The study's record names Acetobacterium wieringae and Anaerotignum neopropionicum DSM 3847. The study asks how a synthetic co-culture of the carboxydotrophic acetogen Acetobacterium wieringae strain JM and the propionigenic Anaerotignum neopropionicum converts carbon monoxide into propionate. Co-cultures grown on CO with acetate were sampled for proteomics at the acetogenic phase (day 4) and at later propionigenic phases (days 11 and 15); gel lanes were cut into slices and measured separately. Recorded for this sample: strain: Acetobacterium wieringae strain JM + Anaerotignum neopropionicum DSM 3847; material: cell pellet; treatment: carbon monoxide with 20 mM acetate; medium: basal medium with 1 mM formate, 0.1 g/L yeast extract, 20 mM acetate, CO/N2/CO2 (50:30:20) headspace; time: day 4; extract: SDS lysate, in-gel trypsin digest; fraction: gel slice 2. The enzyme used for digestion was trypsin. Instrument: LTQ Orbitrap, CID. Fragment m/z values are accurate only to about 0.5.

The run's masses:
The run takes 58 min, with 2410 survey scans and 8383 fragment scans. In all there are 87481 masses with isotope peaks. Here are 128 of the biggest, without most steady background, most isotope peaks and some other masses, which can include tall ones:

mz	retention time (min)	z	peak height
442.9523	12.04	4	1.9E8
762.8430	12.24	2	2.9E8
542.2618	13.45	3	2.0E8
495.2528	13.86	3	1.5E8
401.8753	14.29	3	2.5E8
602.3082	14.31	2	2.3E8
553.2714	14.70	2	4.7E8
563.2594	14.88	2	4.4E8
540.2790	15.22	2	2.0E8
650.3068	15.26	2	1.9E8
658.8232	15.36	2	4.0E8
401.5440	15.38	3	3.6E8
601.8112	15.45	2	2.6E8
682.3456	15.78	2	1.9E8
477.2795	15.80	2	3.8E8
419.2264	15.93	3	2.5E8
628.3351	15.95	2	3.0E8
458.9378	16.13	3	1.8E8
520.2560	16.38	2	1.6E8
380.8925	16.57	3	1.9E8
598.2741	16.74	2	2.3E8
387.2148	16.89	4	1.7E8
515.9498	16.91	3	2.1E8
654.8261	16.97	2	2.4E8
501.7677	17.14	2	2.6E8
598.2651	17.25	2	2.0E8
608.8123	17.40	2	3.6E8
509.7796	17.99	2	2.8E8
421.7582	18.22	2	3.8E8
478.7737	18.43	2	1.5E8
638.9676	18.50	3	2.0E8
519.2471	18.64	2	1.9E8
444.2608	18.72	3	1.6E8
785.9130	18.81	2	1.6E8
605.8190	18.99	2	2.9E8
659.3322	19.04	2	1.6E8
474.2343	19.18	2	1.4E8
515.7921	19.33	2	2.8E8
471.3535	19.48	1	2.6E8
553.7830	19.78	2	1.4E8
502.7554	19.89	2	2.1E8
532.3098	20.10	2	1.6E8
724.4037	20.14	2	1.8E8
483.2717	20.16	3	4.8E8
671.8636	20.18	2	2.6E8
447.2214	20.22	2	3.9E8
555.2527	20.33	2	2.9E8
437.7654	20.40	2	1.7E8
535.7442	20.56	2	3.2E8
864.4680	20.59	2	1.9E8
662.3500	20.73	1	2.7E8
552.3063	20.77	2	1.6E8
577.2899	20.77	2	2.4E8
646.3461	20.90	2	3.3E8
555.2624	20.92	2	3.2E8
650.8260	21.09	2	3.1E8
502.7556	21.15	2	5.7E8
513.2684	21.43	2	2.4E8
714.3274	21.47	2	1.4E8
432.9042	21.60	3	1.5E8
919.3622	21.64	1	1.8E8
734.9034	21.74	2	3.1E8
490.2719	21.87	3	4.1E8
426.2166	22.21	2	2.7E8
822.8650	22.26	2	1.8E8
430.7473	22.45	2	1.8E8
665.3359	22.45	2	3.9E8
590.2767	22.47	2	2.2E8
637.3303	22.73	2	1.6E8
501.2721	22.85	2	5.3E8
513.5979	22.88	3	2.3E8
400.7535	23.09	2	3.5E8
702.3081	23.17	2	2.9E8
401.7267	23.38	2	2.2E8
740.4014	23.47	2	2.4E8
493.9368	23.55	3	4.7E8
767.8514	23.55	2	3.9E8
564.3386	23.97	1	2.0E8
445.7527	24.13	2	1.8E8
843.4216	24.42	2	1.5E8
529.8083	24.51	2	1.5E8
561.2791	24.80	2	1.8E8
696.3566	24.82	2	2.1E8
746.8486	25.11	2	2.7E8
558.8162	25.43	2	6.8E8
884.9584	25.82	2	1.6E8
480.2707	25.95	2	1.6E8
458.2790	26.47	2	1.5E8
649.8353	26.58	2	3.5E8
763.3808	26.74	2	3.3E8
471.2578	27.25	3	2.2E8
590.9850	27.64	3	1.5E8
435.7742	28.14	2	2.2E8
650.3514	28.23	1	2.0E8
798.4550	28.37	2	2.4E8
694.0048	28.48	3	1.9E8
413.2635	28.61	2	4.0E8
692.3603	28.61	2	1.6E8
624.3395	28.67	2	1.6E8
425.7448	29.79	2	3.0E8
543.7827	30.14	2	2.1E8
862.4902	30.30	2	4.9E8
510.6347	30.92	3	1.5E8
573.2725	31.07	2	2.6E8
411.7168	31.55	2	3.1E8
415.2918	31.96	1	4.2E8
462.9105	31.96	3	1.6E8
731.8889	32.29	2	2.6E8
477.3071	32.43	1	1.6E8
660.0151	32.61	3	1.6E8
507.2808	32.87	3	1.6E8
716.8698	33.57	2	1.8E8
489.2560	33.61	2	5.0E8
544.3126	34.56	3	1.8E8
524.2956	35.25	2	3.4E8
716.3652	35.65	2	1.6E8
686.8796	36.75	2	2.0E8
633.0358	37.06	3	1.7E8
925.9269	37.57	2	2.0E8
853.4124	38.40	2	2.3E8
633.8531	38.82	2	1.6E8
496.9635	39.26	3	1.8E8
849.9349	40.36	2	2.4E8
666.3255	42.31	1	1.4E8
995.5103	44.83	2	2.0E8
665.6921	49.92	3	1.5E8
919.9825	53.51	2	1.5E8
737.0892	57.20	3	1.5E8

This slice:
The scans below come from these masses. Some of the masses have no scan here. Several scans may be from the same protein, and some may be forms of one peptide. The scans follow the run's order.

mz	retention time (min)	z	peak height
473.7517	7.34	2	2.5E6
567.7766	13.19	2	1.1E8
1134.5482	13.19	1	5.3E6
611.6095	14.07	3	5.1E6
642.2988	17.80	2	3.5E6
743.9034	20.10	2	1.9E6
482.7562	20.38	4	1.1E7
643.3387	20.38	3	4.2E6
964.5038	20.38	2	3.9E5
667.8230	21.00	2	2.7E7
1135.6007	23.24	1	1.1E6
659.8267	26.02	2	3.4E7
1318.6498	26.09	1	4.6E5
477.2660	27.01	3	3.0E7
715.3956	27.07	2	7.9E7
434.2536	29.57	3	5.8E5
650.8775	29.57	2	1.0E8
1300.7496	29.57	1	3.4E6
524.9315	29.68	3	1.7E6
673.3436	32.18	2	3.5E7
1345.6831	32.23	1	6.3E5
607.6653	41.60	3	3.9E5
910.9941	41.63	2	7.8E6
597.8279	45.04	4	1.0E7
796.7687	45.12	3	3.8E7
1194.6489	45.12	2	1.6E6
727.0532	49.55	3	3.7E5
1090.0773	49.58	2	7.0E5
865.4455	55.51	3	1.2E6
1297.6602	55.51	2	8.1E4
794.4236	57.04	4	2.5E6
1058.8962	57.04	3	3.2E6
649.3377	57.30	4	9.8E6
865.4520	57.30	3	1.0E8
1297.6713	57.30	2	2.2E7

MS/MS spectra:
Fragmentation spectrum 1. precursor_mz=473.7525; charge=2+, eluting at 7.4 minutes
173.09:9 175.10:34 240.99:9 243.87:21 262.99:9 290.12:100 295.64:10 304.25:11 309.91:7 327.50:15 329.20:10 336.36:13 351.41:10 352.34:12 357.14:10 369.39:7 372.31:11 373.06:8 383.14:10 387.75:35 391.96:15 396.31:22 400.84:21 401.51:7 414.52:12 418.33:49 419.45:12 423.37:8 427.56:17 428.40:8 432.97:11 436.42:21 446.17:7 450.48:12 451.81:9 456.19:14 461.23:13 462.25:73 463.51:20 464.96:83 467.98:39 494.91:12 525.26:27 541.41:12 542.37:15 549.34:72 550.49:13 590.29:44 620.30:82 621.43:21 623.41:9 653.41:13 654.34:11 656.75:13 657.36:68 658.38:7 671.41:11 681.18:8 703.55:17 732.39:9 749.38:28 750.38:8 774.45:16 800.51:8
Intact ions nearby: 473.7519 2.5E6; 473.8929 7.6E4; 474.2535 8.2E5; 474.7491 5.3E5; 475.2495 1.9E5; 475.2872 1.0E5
Proposed peptide: TAAIKGDDR
Confidence in the match: 0.99
Other contenders: -
From: Acetyl-CoA decarbonylase/synthase complex subunit gamma (FXB42_03305, A0A5D0WUF0)
Assigned peaks:
b2: 173.09
y1: 175.10
y2: 290.12
y5²⁺: 295.64
a4 or b7²⁺: 329.20
y6²⁺: 352.34
b4: 357.14
y7²⁺: 387.75
y8²⁺: 423.37
y4: 462.25
parent-H2O²⁺: 464.96
b6-NH3: 525.26
b6: 542.37
y5: 590.29
b7: 657.36
b7 iso1: 658.38
y7: 774.45

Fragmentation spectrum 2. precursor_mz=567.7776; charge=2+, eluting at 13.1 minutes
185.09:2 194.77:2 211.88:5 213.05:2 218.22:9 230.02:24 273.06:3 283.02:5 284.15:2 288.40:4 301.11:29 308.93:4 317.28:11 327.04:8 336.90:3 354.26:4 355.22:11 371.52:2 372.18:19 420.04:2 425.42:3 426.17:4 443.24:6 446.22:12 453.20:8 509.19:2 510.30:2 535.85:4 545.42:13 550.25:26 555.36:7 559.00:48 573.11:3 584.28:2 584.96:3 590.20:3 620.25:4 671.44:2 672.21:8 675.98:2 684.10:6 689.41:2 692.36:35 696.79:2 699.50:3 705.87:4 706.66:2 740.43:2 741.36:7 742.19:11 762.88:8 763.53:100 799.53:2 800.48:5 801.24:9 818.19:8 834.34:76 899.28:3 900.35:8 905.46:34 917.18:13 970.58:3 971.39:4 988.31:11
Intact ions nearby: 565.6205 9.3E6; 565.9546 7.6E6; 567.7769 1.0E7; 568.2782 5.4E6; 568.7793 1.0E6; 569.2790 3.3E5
Proposed peptide: DNAAAM[Oxidation]VEVAK
Confidence in the match: 0.99
Other contenders: -
From: Acetyl-CoA decarbonylase/synthase complex subunit gamma (FXB42_03305, A0A5D0WUF0)
Assigned peaks:
y2: 218.22
b2: 230.02
b3-H2O: 283.02
b3: 301.11
y3: 317.28
b4-H2O: 354.26
b4-NH3: 355.22
b4: 372.18
b5-NH3: 426.17
b5: 443.24
y4: 446.22
y9²⁺: 453.20
y10²⁺: 510.30
y5: 545.42
parent-H2O²⁺: 559.00
b6-NH3: 573.11
b6: 590.20
b7-NH3: 672.21
b7: 689.41
y6: 692.36
y7: 763.53
b8-NH3: 801.24
b8: 818.19
y8: 834.34
b9-H2O: 899.28
b9-NH3: 900.35
y9: 905.46
b9: 917.18
b10-NH3: 971.39
b10: 988.31

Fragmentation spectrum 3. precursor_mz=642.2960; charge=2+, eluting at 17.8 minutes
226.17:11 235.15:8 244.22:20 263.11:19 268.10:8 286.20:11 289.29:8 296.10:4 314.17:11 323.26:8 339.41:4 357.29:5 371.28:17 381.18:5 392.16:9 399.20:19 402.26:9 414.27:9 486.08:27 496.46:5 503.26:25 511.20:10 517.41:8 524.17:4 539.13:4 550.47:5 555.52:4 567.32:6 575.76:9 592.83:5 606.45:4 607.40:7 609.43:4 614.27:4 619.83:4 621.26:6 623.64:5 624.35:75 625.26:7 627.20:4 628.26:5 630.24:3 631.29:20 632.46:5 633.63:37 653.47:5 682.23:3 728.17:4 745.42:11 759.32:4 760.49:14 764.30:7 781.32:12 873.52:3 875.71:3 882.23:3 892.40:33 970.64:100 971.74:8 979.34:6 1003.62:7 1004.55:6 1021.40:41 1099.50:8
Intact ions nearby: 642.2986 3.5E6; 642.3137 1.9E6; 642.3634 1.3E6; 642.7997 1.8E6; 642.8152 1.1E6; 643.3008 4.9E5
Proposed peptide: VYEFNKPTGND
Confidence in the match: 0.99
Other contenders: -
From: Acetyl-CoA decarbonylase/synthase complex subunit gamma (FXB42_03305, A0A5D0WUF0)
Assigned peaks:
a2: 235.15
b2: 263.11
b3: 392.16
y5-NH3: 486.08
y5: 503.26
a4 or y9²⁺: 511.20
b4: 539.13
b10²⁺: 575.76
y10²⁺: 592.83
y6-NH3: 614.27
y6: 631.29
y6 iso1: 632.46
parent-H2O²⁺: 633.63
y7: 745.42
b6-NH3: 764.30
b6: 781.32
y8: 892.40
b8: 979.34
y9: 1021.40

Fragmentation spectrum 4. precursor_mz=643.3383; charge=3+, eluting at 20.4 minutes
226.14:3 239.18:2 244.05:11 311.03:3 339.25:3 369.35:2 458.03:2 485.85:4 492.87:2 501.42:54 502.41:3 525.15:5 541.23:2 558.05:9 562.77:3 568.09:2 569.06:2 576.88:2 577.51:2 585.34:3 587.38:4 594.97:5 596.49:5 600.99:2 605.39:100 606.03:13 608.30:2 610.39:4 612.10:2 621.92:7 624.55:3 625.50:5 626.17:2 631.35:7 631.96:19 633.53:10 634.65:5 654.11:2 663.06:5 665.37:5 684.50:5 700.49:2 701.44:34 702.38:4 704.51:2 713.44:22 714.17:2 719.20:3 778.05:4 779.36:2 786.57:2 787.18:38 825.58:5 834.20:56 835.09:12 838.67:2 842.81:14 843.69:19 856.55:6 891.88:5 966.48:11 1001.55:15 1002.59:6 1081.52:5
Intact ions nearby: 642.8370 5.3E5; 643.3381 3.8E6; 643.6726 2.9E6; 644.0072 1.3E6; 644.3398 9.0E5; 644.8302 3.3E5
Proposed peptide: QNIFTDPQKPMRVEPK
Confidence in the match: 0.99
Other contenders: -
From: Acetyl-CoA decarbonylase/synthase complex subunit gamma (FXB42_03305, A0A5D0WUF0)
Assigned peaks:
y2: 244.05
b3-NH3: 339.25
y8²⁺: 492.87
b10²⁺: 585.34
b5-NH3: 587.38
y10²⁺: 605.39
y5-H2O: 610.39
y11²⁺: 663.06
b6-H2O: 701.44
y12²⁺: 713.44
b6: 719.20
y13²⁺: 787.18
b14-H2O²⁺: 834.20
b14²⁺: 842.81
y14²⁺: 843.69
y7: 856.55
y8-H2O: 966.48

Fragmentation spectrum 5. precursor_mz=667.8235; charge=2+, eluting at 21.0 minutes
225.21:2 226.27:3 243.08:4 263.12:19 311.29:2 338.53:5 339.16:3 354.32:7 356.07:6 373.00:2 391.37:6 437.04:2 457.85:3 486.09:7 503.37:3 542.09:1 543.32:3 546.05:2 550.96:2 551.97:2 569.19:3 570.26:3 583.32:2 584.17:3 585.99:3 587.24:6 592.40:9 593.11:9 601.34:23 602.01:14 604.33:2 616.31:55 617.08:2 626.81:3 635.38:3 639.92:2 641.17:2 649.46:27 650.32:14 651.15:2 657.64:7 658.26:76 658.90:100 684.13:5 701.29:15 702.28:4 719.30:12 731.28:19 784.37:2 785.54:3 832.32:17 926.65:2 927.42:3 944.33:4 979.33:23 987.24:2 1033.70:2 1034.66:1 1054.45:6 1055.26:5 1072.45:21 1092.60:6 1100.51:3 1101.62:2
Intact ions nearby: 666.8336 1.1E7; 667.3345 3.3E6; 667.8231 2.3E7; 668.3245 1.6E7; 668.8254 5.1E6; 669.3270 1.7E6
Proposed peptide: QNIFTDPQKPM[Oxidation]
Confidence in the match: 0.99
Other contenders: -
From: Acetyl-CoA decarbonylase/synthase complex subunit gamma (FXB42_03305, A0A5D0WUF0)
Assigned peaks:
b2: 243.08
y2: 263.12
b3-NH3: 339.16
b3: 356.07
b4-NH3: 486.09
b4: 503.37
b5-NH3: 587.24
b5: 604.33
y5: 616.31
parent-H2O²⁺: 658.90
b6-H2O: 701.29
b6: 719.30
y6: 731.28
y7: 832.32
b8-NH3: 927.42
b8: 944.33
y8: 979.33
b9-H2O: 1054.45
b9-H2O iso1: 1055.26
b9: 1072.45
y9: 1092.60

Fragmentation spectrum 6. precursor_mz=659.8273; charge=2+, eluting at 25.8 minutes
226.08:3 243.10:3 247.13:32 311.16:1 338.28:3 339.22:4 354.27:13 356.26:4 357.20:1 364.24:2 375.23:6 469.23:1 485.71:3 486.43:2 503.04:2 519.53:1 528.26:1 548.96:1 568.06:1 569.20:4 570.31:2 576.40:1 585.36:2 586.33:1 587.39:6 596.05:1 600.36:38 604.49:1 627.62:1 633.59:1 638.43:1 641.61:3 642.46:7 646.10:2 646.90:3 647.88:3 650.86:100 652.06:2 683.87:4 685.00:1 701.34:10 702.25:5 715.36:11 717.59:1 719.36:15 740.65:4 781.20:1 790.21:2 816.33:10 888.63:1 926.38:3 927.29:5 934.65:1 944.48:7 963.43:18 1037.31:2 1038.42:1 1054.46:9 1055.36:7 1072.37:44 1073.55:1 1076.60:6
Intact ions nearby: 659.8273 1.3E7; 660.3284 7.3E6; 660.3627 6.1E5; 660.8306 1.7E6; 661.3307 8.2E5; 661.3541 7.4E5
Compared with scan 5, this peptide measures about 15.99 Da lighter. The peaks in common include that scan's b2, b3, b6, b8 and b9. Shifted by that mass: scan 5's y2 to 247.13, y5 to 600.36, y6 to 715.36, y8 to 963.43, y9 to 1076.60.
Proposed peptide: QNIFTDPQKPM
Confidence in the match: 0.99
Other contenders: -
From: Acetyl-CoA decarbonylase/synthase complex subunit gamma (FXB42_03305, A0A5D0WUF0)
Assigned peaks:
b2-NH3: 226.08
b2: 243.10
y2: 247.13
b3-H2O: 338.28
b3-NH3: 339.22
b3: 356.26
y3: 375.23
b5-NH3: 587.39
y5: 600.36
parent-H2O²⁺: 650.86
b6-H2O: 701.34
y6: 715.36
b6: 719.36
y7 or b7: 816.33
b8-H2O: 926.38
b8: 944.48
y8: 963.43
b9-H2O: 1054.46
b9-H2O iso1: 1055.36
b9: 1072.37
b9 iso1: 1073.55
y9: 1076.60

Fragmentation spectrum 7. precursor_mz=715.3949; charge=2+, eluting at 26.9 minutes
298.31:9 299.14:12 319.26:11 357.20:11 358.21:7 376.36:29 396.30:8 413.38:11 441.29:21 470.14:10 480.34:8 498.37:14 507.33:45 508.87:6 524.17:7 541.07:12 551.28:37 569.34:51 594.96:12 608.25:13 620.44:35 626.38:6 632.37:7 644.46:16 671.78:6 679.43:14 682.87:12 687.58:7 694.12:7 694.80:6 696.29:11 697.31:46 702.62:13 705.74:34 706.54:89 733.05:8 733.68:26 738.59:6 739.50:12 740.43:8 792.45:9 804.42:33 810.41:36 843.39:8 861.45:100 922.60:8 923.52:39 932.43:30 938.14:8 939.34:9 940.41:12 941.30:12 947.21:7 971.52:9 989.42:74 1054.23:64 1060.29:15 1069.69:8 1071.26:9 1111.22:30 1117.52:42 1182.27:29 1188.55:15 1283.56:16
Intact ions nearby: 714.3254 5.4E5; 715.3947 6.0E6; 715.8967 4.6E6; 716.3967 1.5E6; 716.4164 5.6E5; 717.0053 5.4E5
Proposed peptide: AAVAGAGAGAIIMGATK
Confidence in the match: 0.99
Other contenders: -
From: Acetyl-CoA decarbonylase/synthase complex subunit gamma (FXB42_03305, A0A5D0WUF0)
Assigned peaks:
y3: 319.26
y4: 376.36
b6: 441.29
a7: 470.14
b7-H2O: 480.34
b7: 498.37
y5: 507.33
b8-H2O: 551.28
b8: 569.34
y14²⁺: 594.96
b9-H2O: 608.25
y6: 620.44
b9: 626.38
y15²⁺: 644.46
b10-H2O: 679.43
b10: 697.31
parent-H2O²⁺: 706.54
b11-H2O: 792.45
y8: 804.42
b11: 810.41
y9-H2O: 843.39
y9: 861.45
b12: 923.52
y10: 932.43
y11-H2O: 971.52
y11: 989.42
y12: 1060.29
y13: 1117.52
y14: 1188.55
b16: 1283.56

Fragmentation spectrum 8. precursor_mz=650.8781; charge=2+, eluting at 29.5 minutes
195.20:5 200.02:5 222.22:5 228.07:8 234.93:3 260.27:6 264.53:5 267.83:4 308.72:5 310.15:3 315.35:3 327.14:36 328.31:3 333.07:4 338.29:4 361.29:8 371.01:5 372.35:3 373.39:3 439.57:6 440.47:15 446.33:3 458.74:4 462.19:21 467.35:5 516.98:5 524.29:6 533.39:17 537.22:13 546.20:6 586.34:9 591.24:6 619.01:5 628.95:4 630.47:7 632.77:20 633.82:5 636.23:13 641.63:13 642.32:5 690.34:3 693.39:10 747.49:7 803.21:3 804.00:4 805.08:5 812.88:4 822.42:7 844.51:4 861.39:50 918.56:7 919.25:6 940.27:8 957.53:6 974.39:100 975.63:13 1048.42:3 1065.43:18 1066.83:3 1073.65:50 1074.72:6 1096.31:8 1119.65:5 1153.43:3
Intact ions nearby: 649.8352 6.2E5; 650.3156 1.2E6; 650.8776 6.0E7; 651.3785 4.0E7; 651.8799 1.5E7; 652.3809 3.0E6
Proposed peptide: NLVLNVGETTIK
Confidence in the match: 0.99
Other contenders: -
From: Acetyl-CoA decarbonylase/synthase complex subunit gamma (FXB42_03305, A0A5D0WUF0)
Assigned peaks:
a2: 200.02
b2: 228.07
y2: 260.27
b3-NH3: 310.15
b3: 327.14
y3: 361.29
b4: 440.47
y4: 462.19
b5-NH3 or y10²⁺: 537.22
y5: 591.24
b6-NH3: 636.23
parent-H2O²⁺: 641.63
b7-NH3: 693.39
y7: 747.49
b8-NH3: 822.42
y8: 861.39
y9-NH3: 957.53
y9: 974.39
y10: 1073.65
y10 iso1: 1074.72

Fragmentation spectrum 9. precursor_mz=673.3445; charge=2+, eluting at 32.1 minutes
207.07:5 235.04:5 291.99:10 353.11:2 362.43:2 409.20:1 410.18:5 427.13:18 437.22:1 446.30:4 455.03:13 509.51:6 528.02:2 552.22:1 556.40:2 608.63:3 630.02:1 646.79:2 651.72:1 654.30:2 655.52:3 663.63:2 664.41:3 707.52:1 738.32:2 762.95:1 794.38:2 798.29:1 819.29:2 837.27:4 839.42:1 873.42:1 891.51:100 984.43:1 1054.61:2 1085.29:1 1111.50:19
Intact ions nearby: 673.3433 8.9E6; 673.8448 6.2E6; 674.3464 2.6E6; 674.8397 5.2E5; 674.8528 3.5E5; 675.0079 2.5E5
Proposed peptide: SFGYPSVVFTNK
Confidence in the match: 0.99
Other contenders: -
From: Acetyl-CoA decarbonylase/synthase complex subunit gamma (FXB42_03305, A0A5D0WUF0)
Assigned peaks:
a2: 207.07
b2: 235.04
b3: 291.99
a4: 427.13
y8²⁺: 446.30
b4: 455.03
y9²⁺: 528.02
y10²⁺: 556.40
parent-H2O²⁺: 664.41
b8: 837.27
y8: 891.51
y9: 1054.61
y10: 1111.50

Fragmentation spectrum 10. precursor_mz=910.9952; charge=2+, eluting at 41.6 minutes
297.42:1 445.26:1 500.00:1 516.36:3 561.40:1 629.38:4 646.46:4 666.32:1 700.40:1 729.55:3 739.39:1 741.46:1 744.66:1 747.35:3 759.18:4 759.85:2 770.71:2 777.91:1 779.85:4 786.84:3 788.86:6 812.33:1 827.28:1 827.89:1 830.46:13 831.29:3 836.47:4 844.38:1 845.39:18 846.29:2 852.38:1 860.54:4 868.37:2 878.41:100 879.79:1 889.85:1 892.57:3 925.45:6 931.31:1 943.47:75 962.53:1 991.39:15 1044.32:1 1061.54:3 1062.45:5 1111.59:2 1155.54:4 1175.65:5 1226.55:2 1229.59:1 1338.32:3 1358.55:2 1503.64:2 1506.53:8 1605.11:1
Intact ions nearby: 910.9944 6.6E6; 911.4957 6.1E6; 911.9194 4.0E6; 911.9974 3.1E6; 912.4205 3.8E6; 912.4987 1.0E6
Proposed peptide: SKVPAYLAIPDAGGYSVL
Confidence in the match: 0.99
Other contenders: -
From: Acetyl-CoA decarbonylase/synthase complex subunit gamma (FXB42_03305, A0A5D0WUF0)
Assigned peaks:
b6-NH3: 629.38
b6: 646.46
b7: 759.18
b8: 830.46
b8 iso1: 831.29
b17²⁺: 845.39
y9: 878.41
b9-H2O: 925.45
b9: 943.47
y10: 991.39
y11: 1062.45
b11: 1155.54
y12: 1175.65
b12: 1226.55
b15: 1503.64
y15: 1506.53

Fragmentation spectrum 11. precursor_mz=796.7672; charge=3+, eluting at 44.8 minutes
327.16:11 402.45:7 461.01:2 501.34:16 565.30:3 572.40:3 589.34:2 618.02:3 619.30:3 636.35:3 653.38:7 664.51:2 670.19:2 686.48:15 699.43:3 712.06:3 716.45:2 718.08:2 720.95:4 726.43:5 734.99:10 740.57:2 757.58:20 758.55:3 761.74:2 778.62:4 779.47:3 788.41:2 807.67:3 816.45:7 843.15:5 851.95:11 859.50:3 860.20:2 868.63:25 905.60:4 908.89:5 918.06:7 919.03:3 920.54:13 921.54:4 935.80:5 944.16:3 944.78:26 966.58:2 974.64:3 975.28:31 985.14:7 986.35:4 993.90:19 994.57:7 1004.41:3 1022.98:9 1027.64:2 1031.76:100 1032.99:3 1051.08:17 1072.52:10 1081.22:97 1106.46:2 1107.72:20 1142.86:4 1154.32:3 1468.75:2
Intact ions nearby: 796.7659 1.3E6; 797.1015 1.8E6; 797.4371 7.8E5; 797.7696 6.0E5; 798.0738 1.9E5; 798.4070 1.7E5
Proposed peptide: NLVLNVGETTIKDAYANAVNIR
Confidence in the match: 0.99
Other contenders: -
From: Acetyl-CoA decarbonylase/synthase complex subunit gamma (FXB42_03305, A0A5D0WUF0)
Assigned peaks:
b3: 327.16
y3: 402.45
y4: 501.34
y5: 572.40
y11²⁺: 618.02
b6-NH3: 636.35
b6: 653.38
y6: 686.48
b13²⁺: 699.43
b14²⁺: 734.99
y7: 757.58
y7 iso1: 758.55
b15²⁺: 816.45
b16²⁺: 851.95
y16²⁺: 868.63
y17²⁺: 918.06
y8: 920.54
y8 iso1: 921.54
b18²⁺: 944.78
y18²⁺: 975.28
b19²⁺: 993.90
y19-H2O²⁺ or y19-NH3²⁺: 1022.98
y19²⁺: 1031.76
b20²⁺: 1051.08
y20-H2O²⁺ or y20-NH3²⁺: 1072.52
y20²⁺: 1081.22
y10: 1106.46
b21²⁺: 1107.72
b14: 1468.75

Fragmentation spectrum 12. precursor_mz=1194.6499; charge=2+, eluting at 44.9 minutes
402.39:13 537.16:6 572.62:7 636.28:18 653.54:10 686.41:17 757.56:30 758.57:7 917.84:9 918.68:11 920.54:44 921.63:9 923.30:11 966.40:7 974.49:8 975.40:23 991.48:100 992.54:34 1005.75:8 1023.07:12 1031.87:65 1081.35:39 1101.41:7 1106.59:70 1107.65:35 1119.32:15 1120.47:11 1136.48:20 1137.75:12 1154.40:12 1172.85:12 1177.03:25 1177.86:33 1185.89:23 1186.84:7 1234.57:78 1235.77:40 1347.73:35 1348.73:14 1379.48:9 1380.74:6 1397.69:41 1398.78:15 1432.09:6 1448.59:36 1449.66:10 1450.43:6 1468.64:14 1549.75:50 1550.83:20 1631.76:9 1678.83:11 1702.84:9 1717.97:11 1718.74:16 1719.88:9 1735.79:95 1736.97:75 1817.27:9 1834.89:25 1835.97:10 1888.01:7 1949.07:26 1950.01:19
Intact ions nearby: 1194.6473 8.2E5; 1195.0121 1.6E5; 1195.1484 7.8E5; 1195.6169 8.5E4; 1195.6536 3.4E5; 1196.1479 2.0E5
The same neutral mass as scan 11, in a different charge state and at about the same time. Recurring here: scan 11's y6, y7, y8, y10, y17²⁺, y18²⁺, y19²⁺ and y20²⁺.
Proposed peptide: NLVLNVGETTIKDAYANAVNIR
Confidence in the match: 0.99
Other contenders: -
From: Acetyl-CoA decarbonylase/synthase complex subunit gamma (FXB42_03305, A0A5D0WUF0)
Assigned peaks:
b5-NH3: 537.16
b6-NH3: 636.28
b6: 653.54
y6: 686.41
y7: 757.56
y7 iso1: 758.57
y17²⁺: 917.84
y8: 920.54
y8 iso1: 921.63
b9-NH3: 923.30
y9-NH3: 974.49
y18²⁺: 975.40
y9: 991.48
y9 iso1: 992.54
y19²⁺: 1031.87
y20²⁺: 1081.35
y10: 1106.59
y10 iso1: 1107.65
b11-H2O: 1136.48
y21²⁺: 1137.75
parent-H2O²⁺: 1185.89
y11: 1234.57
y11 iso1: 1235.77
y12: 1347.73
y12 iso1: 1348.73
b13-NH3: 1380.74
b13: 1397.69
b13 iso1: 1398.78
y13: 1448.59
y13 iso1: 1449.66
b14: 1468.64
y14: 1549.75
y14 iso1: 1550.83
b15: 1631.76
y15: 1678.83
b16: 1702.84
y16-NH3: 1718.74
y16-NH3 iso1: 1719.88
y16: 1735.79
y16 iso1: 1736.97
y17: 1834.89
y17 iso1: 1835.97
b18: 1888.01
y18: 1949.07
y18 iso1: 1950.01

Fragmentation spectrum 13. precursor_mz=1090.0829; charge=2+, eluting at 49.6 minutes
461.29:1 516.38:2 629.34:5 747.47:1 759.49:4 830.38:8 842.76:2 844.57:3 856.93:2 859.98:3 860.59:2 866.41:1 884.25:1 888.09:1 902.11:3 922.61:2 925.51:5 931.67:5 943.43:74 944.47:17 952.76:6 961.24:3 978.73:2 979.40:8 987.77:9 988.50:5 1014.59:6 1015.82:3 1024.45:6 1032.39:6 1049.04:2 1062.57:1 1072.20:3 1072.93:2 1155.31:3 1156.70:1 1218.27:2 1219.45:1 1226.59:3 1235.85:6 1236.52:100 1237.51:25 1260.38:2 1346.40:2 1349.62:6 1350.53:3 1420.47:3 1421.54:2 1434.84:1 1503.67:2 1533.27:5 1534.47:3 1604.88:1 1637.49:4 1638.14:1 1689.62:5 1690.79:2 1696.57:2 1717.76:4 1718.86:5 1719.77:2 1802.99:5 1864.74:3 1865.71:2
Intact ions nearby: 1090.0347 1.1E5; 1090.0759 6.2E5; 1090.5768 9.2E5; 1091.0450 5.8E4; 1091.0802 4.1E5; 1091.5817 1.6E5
Compared with scan 10, the neutral mass is about 358.18 Da heavier. Shared peaks include that scan's b7, b8, b9 and b12. Moved by the same mass: that scan's y9 to 1236.52 (y12 here), y10 to 1349.62 (y13 here), y11 to 1420.47 (y14 here), y15 to 1864.74 (y18 here).
Proposed peptide: SKVPAYLAIPDAGGYSVLTAW
Confidence in the match: 0.99
Other contenders: -
From: Acetyl-CoA decarbonylase/synthase complex subunit gamma (FXB42_03305, A0A5D0WUF0)
Assigned peaks:
b6-NH3: 629.34
b7: 759.49
b8: 830.38
b9-H2O: 925.51
b9: 943.43
b9 iso1: 944.47
b20-H2O²⁺ or b20-NH3²⁺: 979.40
b20²⁺: 987.77
y10: 1024.45
b12: 1226.59
y12: 1236.52
y12 iso1: 1237.51
y13: 1349.62
y13 iso1: 1350.53
y14: 1420.47
y14 iso1: 1421.54
b18: 1802.99
y18: 1864.74
y18 iso1: 1865.71

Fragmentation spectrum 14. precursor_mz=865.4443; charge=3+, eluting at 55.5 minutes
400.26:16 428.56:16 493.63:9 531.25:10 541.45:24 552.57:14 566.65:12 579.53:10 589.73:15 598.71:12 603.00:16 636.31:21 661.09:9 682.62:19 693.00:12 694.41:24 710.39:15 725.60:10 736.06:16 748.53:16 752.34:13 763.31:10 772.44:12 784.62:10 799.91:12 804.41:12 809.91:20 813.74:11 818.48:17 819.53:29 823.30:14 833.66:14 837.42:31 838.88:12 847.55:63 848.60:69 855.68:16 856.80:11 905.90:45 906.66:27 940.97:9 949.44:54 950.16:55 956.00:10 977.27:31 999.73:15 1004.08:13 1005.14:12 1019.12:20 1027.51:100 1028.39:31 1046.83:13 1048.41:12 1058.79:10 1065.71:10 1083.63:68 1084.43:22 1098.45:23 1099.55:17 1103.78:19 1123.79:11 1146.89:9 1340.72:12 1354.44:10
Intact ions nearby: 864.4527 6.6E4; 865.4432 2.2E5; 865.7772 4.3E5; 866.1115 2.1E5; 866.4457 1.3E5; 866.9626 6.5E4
Proposed peptide: AADAVLGVSADSIEALHDLVEEIEK
Confidence in the match: 0.90
Other contenders: -
From: Acetyl-CoA decarbonylase/synthase complex subunit gamma (FXB42_03305, A0A5D0WUF0)
Assigned peaks:
b6: 541.45
b10-H2O: 837.42
y16²⁺: 905.90
y17²⁺: 949.44
y19²⁺: 1027.51
b22²⁺: 1103.78

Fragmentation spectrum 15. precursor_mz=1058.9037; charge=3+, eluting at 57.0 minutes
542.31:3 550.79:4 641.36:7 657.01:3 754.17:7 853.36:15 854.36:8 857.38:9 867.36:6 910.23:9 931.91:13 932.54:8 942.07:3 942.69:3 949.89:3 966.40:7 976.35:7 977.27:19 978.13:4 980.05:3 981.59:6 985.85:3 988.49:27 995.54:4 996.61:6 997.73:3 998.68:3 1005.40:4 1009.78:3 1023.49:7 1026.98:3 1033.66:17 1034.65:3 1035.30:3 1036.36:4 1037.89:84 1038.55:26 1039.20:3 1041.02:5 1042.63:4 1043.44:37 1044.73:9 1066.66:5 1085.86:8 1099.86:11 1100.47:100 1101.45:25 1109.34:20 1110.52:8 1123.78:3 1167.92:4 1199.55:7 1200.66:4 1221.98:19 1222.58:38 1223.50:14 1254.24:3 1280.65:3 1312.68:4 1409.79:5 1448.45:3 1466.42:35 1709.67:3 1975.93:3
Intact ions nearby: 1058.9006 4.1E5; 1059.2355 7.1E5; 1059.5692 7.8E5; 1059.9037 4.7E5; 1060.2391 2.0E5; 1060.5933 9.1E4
Proposed peptide: VAVLQGDLAELLPEWEVIVGPNEAM[Oxidation]QLPK
Confidence in the match: 0.90
Other contenders: -
From: Acetyl-CoA decarbonylase/synthase complex subunit gamma (FXB42_03305, A0A5D0WUF0)
Assigned peaks:
y10²⁺: 550.79
y12²⁺: 657.01
b9: 867.36
b17²⁺: 931.91
y17²⁺: 977.27
b18²⁺: 988.49
b10: 996.61
b10 iso1: 997.73
y18²⁺: 1033.66
b19²⁺: 1037.89
y9: 1043.44
b20²⁺: 1066.66
y10: 1100.47
y10 iso1: 1101.45
b11: 1109.34
b11 iso1: 1110.52
y11: 1199.55
y11 iso1: 1200.66
b12: 1222.58
b12 iso1: 1223.50
y12: 1312.68
b26²⁺: 1409.79
b27²⁺: 1466.42
b18: 1975.93

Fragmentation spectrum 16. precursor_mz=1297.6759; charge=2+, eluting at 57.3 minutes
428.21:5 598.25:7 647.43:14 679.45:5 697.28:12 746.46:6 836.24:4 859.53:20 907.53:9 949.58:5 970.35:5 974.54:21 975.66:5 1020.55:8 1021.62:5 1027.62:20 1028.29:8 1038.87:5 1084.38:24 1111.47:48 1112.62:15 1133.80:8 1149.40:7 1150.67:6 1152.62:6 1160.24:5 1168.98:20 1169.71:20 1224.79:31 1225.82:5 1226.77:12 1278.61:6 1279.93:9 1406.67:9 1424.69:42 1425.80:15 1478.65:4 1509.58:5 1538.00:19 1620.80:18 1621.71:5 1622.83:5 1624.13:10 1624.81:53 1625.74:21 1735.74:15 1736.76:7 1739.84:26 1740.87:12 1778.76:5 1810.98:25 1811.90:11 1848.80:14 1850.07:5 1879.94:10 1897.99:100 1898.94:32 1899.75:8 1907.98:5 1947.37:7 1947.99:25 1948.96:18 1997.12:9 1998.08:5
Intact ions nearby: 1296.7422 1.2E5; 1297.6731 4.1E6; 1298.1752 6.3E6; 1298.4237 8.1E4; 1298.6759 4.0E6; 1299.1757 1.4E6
Proposed peptide: AADAVLGVSADSIEALHDLVEEIEK
Confidence in the match: 0.90
Other contenders: -
From: Acetyl-CoA decarbonylase/synthase complex subunit gamma (FXB42_03305, A0A5D0WUF0)
Assigned peaks:
b5: 428.21
b7: 598.25
y5: 647.43
b8-H2O: 679.45
b8: 697.28
y6: 746.46
y7: 859.53
y17²⁺: 949.58
b11: 970.35
y8: 974.54
y8 iso1: 975.66
y19²⁺: 1027.62
y20²⁺: 1084.38
y9: 1111.47
y9 iso1: 1112.62
y21²⁺: 1133.80
b13-H2O: 1152.62
y22²⁺: 1168.98
y10: 1224.79
y10 iso1: 1225.82
y23²⁺: 1226.77
y11-NH3: 1278.61
y12-H2O: 1406.67
y12: 1424.69
y12 iso1: 1425.80
y13: 1538.00
b17: 1620.80
b17 iso1: 1621.71
y14: 1624.81
y14 iso1: 1625.74
b18: 1735.74
b18 iso1: 1736.76
y15: 1739.84
y15 iso1: 1740.87
y16: 1810.98
y16 iso1: 1811.90
b19: 1848.80
y17-H2O: 1879.94
y17: 1897.99
y17 iso1: 1898.94
b20: 1947.99
b20 iso1: 1948.96
y18: 1997.12
y18 iso1: 1998.08

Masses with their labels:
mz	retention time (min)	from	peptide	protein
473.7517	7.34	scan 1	TAAIKGDDR	Acetyl-CoA decarbonylase/synthase complex subunit gamma (A0A5D0WUF0)
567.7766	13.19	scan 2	DNAAAM[Oxidation]VEVAK	Acetyl-CoA decarbonylase/synthase complex subunit gamma (A0A5D0WUF0)
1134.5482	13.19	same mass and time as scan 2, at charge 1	DNAAAM[Oxidation]VEVAK	Acetyl-CoA decarbonylase/synthase complex subunit gamma (A0A5D0WUF0)
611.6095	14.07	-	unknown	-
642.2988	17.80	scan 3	VYEFNKPTGND	Acetyl-CoA decarbonylase/synthase complex subunit gamma (A0A5D0WUF0)
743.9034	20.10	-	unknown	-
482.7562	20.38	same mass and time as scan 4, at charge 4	QNIFTDPQKPMRVEPK	Acetyl-CoA decarbonylase/synthase complex subunit gamma (A0A5D0WUF0)
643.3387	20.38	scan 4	QNIFTDPQKPMRVEPK	Acetyl-CoA decarbonylase/synthase complex subunit gamma (A0A5D0WUF0)
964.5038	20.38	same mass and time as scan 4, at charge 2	QNIFTDPQKPMRVEPK	Acetyl-CoA decarbonylase/synthase complex subunit gamma (A0A5D0WUF0)
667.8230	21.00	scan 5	QNIFTDPQKPM[Oxidation]	Acetyl-CoA decarbonylase/synthase complex subunit gamma (A0A5D0WUF0)
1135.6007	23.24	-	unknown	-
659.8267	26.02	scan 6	QNIFTDPQKPM	Acetyl-CoA decarbonylase/synthase complex subunit gamma (A0A5D0WUF0)
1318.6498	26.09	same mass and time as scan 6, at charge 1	QNIFTDPQKPM	Acetyl-CoA decarbonylase/synthase complex subunit gamma (A0A5D0WUF0)
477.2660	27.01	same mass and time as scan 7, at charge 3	AAVAGAGAGAIIMGATK	Acetyl-CoA decarbonylase/synthase complex subunit gamma (A0A5D0WUF0)
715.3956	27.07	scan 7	AAVAGAGAGAIIMGATK	Acetyl-CoA decarbonylase/synthase complex subunit gamma (A0A5D0WUF0)
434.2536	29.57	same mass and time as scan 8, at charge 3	NLVLNVGETTIK	Acetyl-CoA decarbonylase/synthase complex subunit gamma (A0A5D0WUF0)
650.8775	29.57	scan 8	NLVLNVGETTIK	Acetyl-CoA decarbonylase/synthase complex subunit gamma (A0A5D0WUF0)
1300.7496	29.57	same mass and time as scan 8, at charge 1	NLVLNVGETTIK	Acetyl-CoA decarbonylase/synthase complex subunit gamma (A0A5D0WUF0)
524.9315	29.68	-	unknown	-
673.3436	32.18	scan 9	SFGYPSVVFTNK	Acetyl-CoA decarbonylase/synthase complex subunit gamma (A0A5D0WUF0)
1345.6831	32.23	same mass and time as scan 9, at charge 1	SFGYPSVVFTNK	Acetyl-CoA decarbonylase/synthase complex subunit gamma (A0A5D0WUF0)
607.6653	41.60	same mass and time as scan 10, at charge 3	SKVPAYLAIPDAGGYSVL	Acetyl-CoA decarbonylase/synthase complex subunit gamma (A0A5D0WUF0)
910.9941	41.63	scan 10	SKVPAYLAIPDAGGYSVL	Acetyl-CoA decarbonylase/synthase complex subunit gamma (A0A5D0WUF0)
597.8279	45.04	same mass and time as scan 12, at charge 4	NLVLNVGETTIKDAYANAVNIR	Acetyl-CoA decarbonylase/synthase complex subunit gamma (A0A5D0WUF0)
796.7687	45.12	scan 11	NLVLNVGETTIKDAYANAVNIR	Acetyl-CoA decarbonylase/synthase complex subunit gamma (A0A5D0WUF0)
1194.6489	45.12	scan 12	NLVLNVGETTIKDAYANAVNIR	Acetyl-CoA decarbonylase/synthase complex subunit gamma (A0A5D0WUF0)
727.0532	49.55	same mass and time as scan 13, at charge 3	SKVPAYLAIPDAGGYSVLTAW	Acetyl-CoA decarbonylase/synthase complex subunit gamma (A0A5D0WUF0)
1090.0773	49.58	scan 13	SKVPAYLAIPDAGGYSVLTAW	Acetyl-CoA decarbonylase/synthase complex subunit gamma (A0A5D0WUF0)
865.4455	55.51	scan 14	AADAVLGVSADSIEALHDLVEEIEK	Acetyl-CoA decarbonylase/synthase complex subunit gamma (A0A5D0WUF0)
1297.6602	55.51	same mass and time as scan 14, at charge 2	AADAVLGVSADSIEALHDLVEEIEK	Acetyl-CoA decarbonylase/synthase complex subunit gamma (A0A5D0WUF0)
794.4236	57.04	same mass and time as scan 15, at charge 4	VAVLQGDLAELLPEWEVIVGPNEAM[Oxidation]QLPK	Acetyl-CoA decarbonylase/synthase complex subunit gamma (A0A5D0WUF0)
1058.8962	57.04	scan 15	VAVLQGDLAELLPEWEVIVGPNEAM[Oxidation]QLPK	Acetyl-CoA decarbonylase/synthase complex subunit gamma (A0A5D0WUF0)
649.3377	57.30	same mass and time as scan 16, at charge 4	AADAVLGVSADSIEALHDLVEEIEK	Acetyl-CoA decarbonylase/synthase complex subunit gamma (A0A5D0WUF0)
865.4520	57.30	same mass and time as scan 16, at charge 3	AADAVLGVSADSIEALHDLVEEIEK	Acetyl-CoA decarbonylase/synthase complex subunit gamma (A0A5D0WUF0)
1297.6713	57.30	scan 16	AADAVLGVSADSIEALHDLVEEIEK	Acetyl-CoA decarbonylase/synthase complex subunit gamma (A0A5D0WUF0)

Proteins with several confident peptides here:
- Scans 1, 2, 3, 4, 5, 6, 7, 8, 9, 10, 11, 12, 13, 14, 15 and 16: 13 peptides of Acetyl-CoA decarbonylase/synthase complex subunit gamma (FXB42_03305, A0A5D0WUF0). These scans cover residues 168-220, 225-267, 309-335, 357-377 and 411-439 of its 446 residues.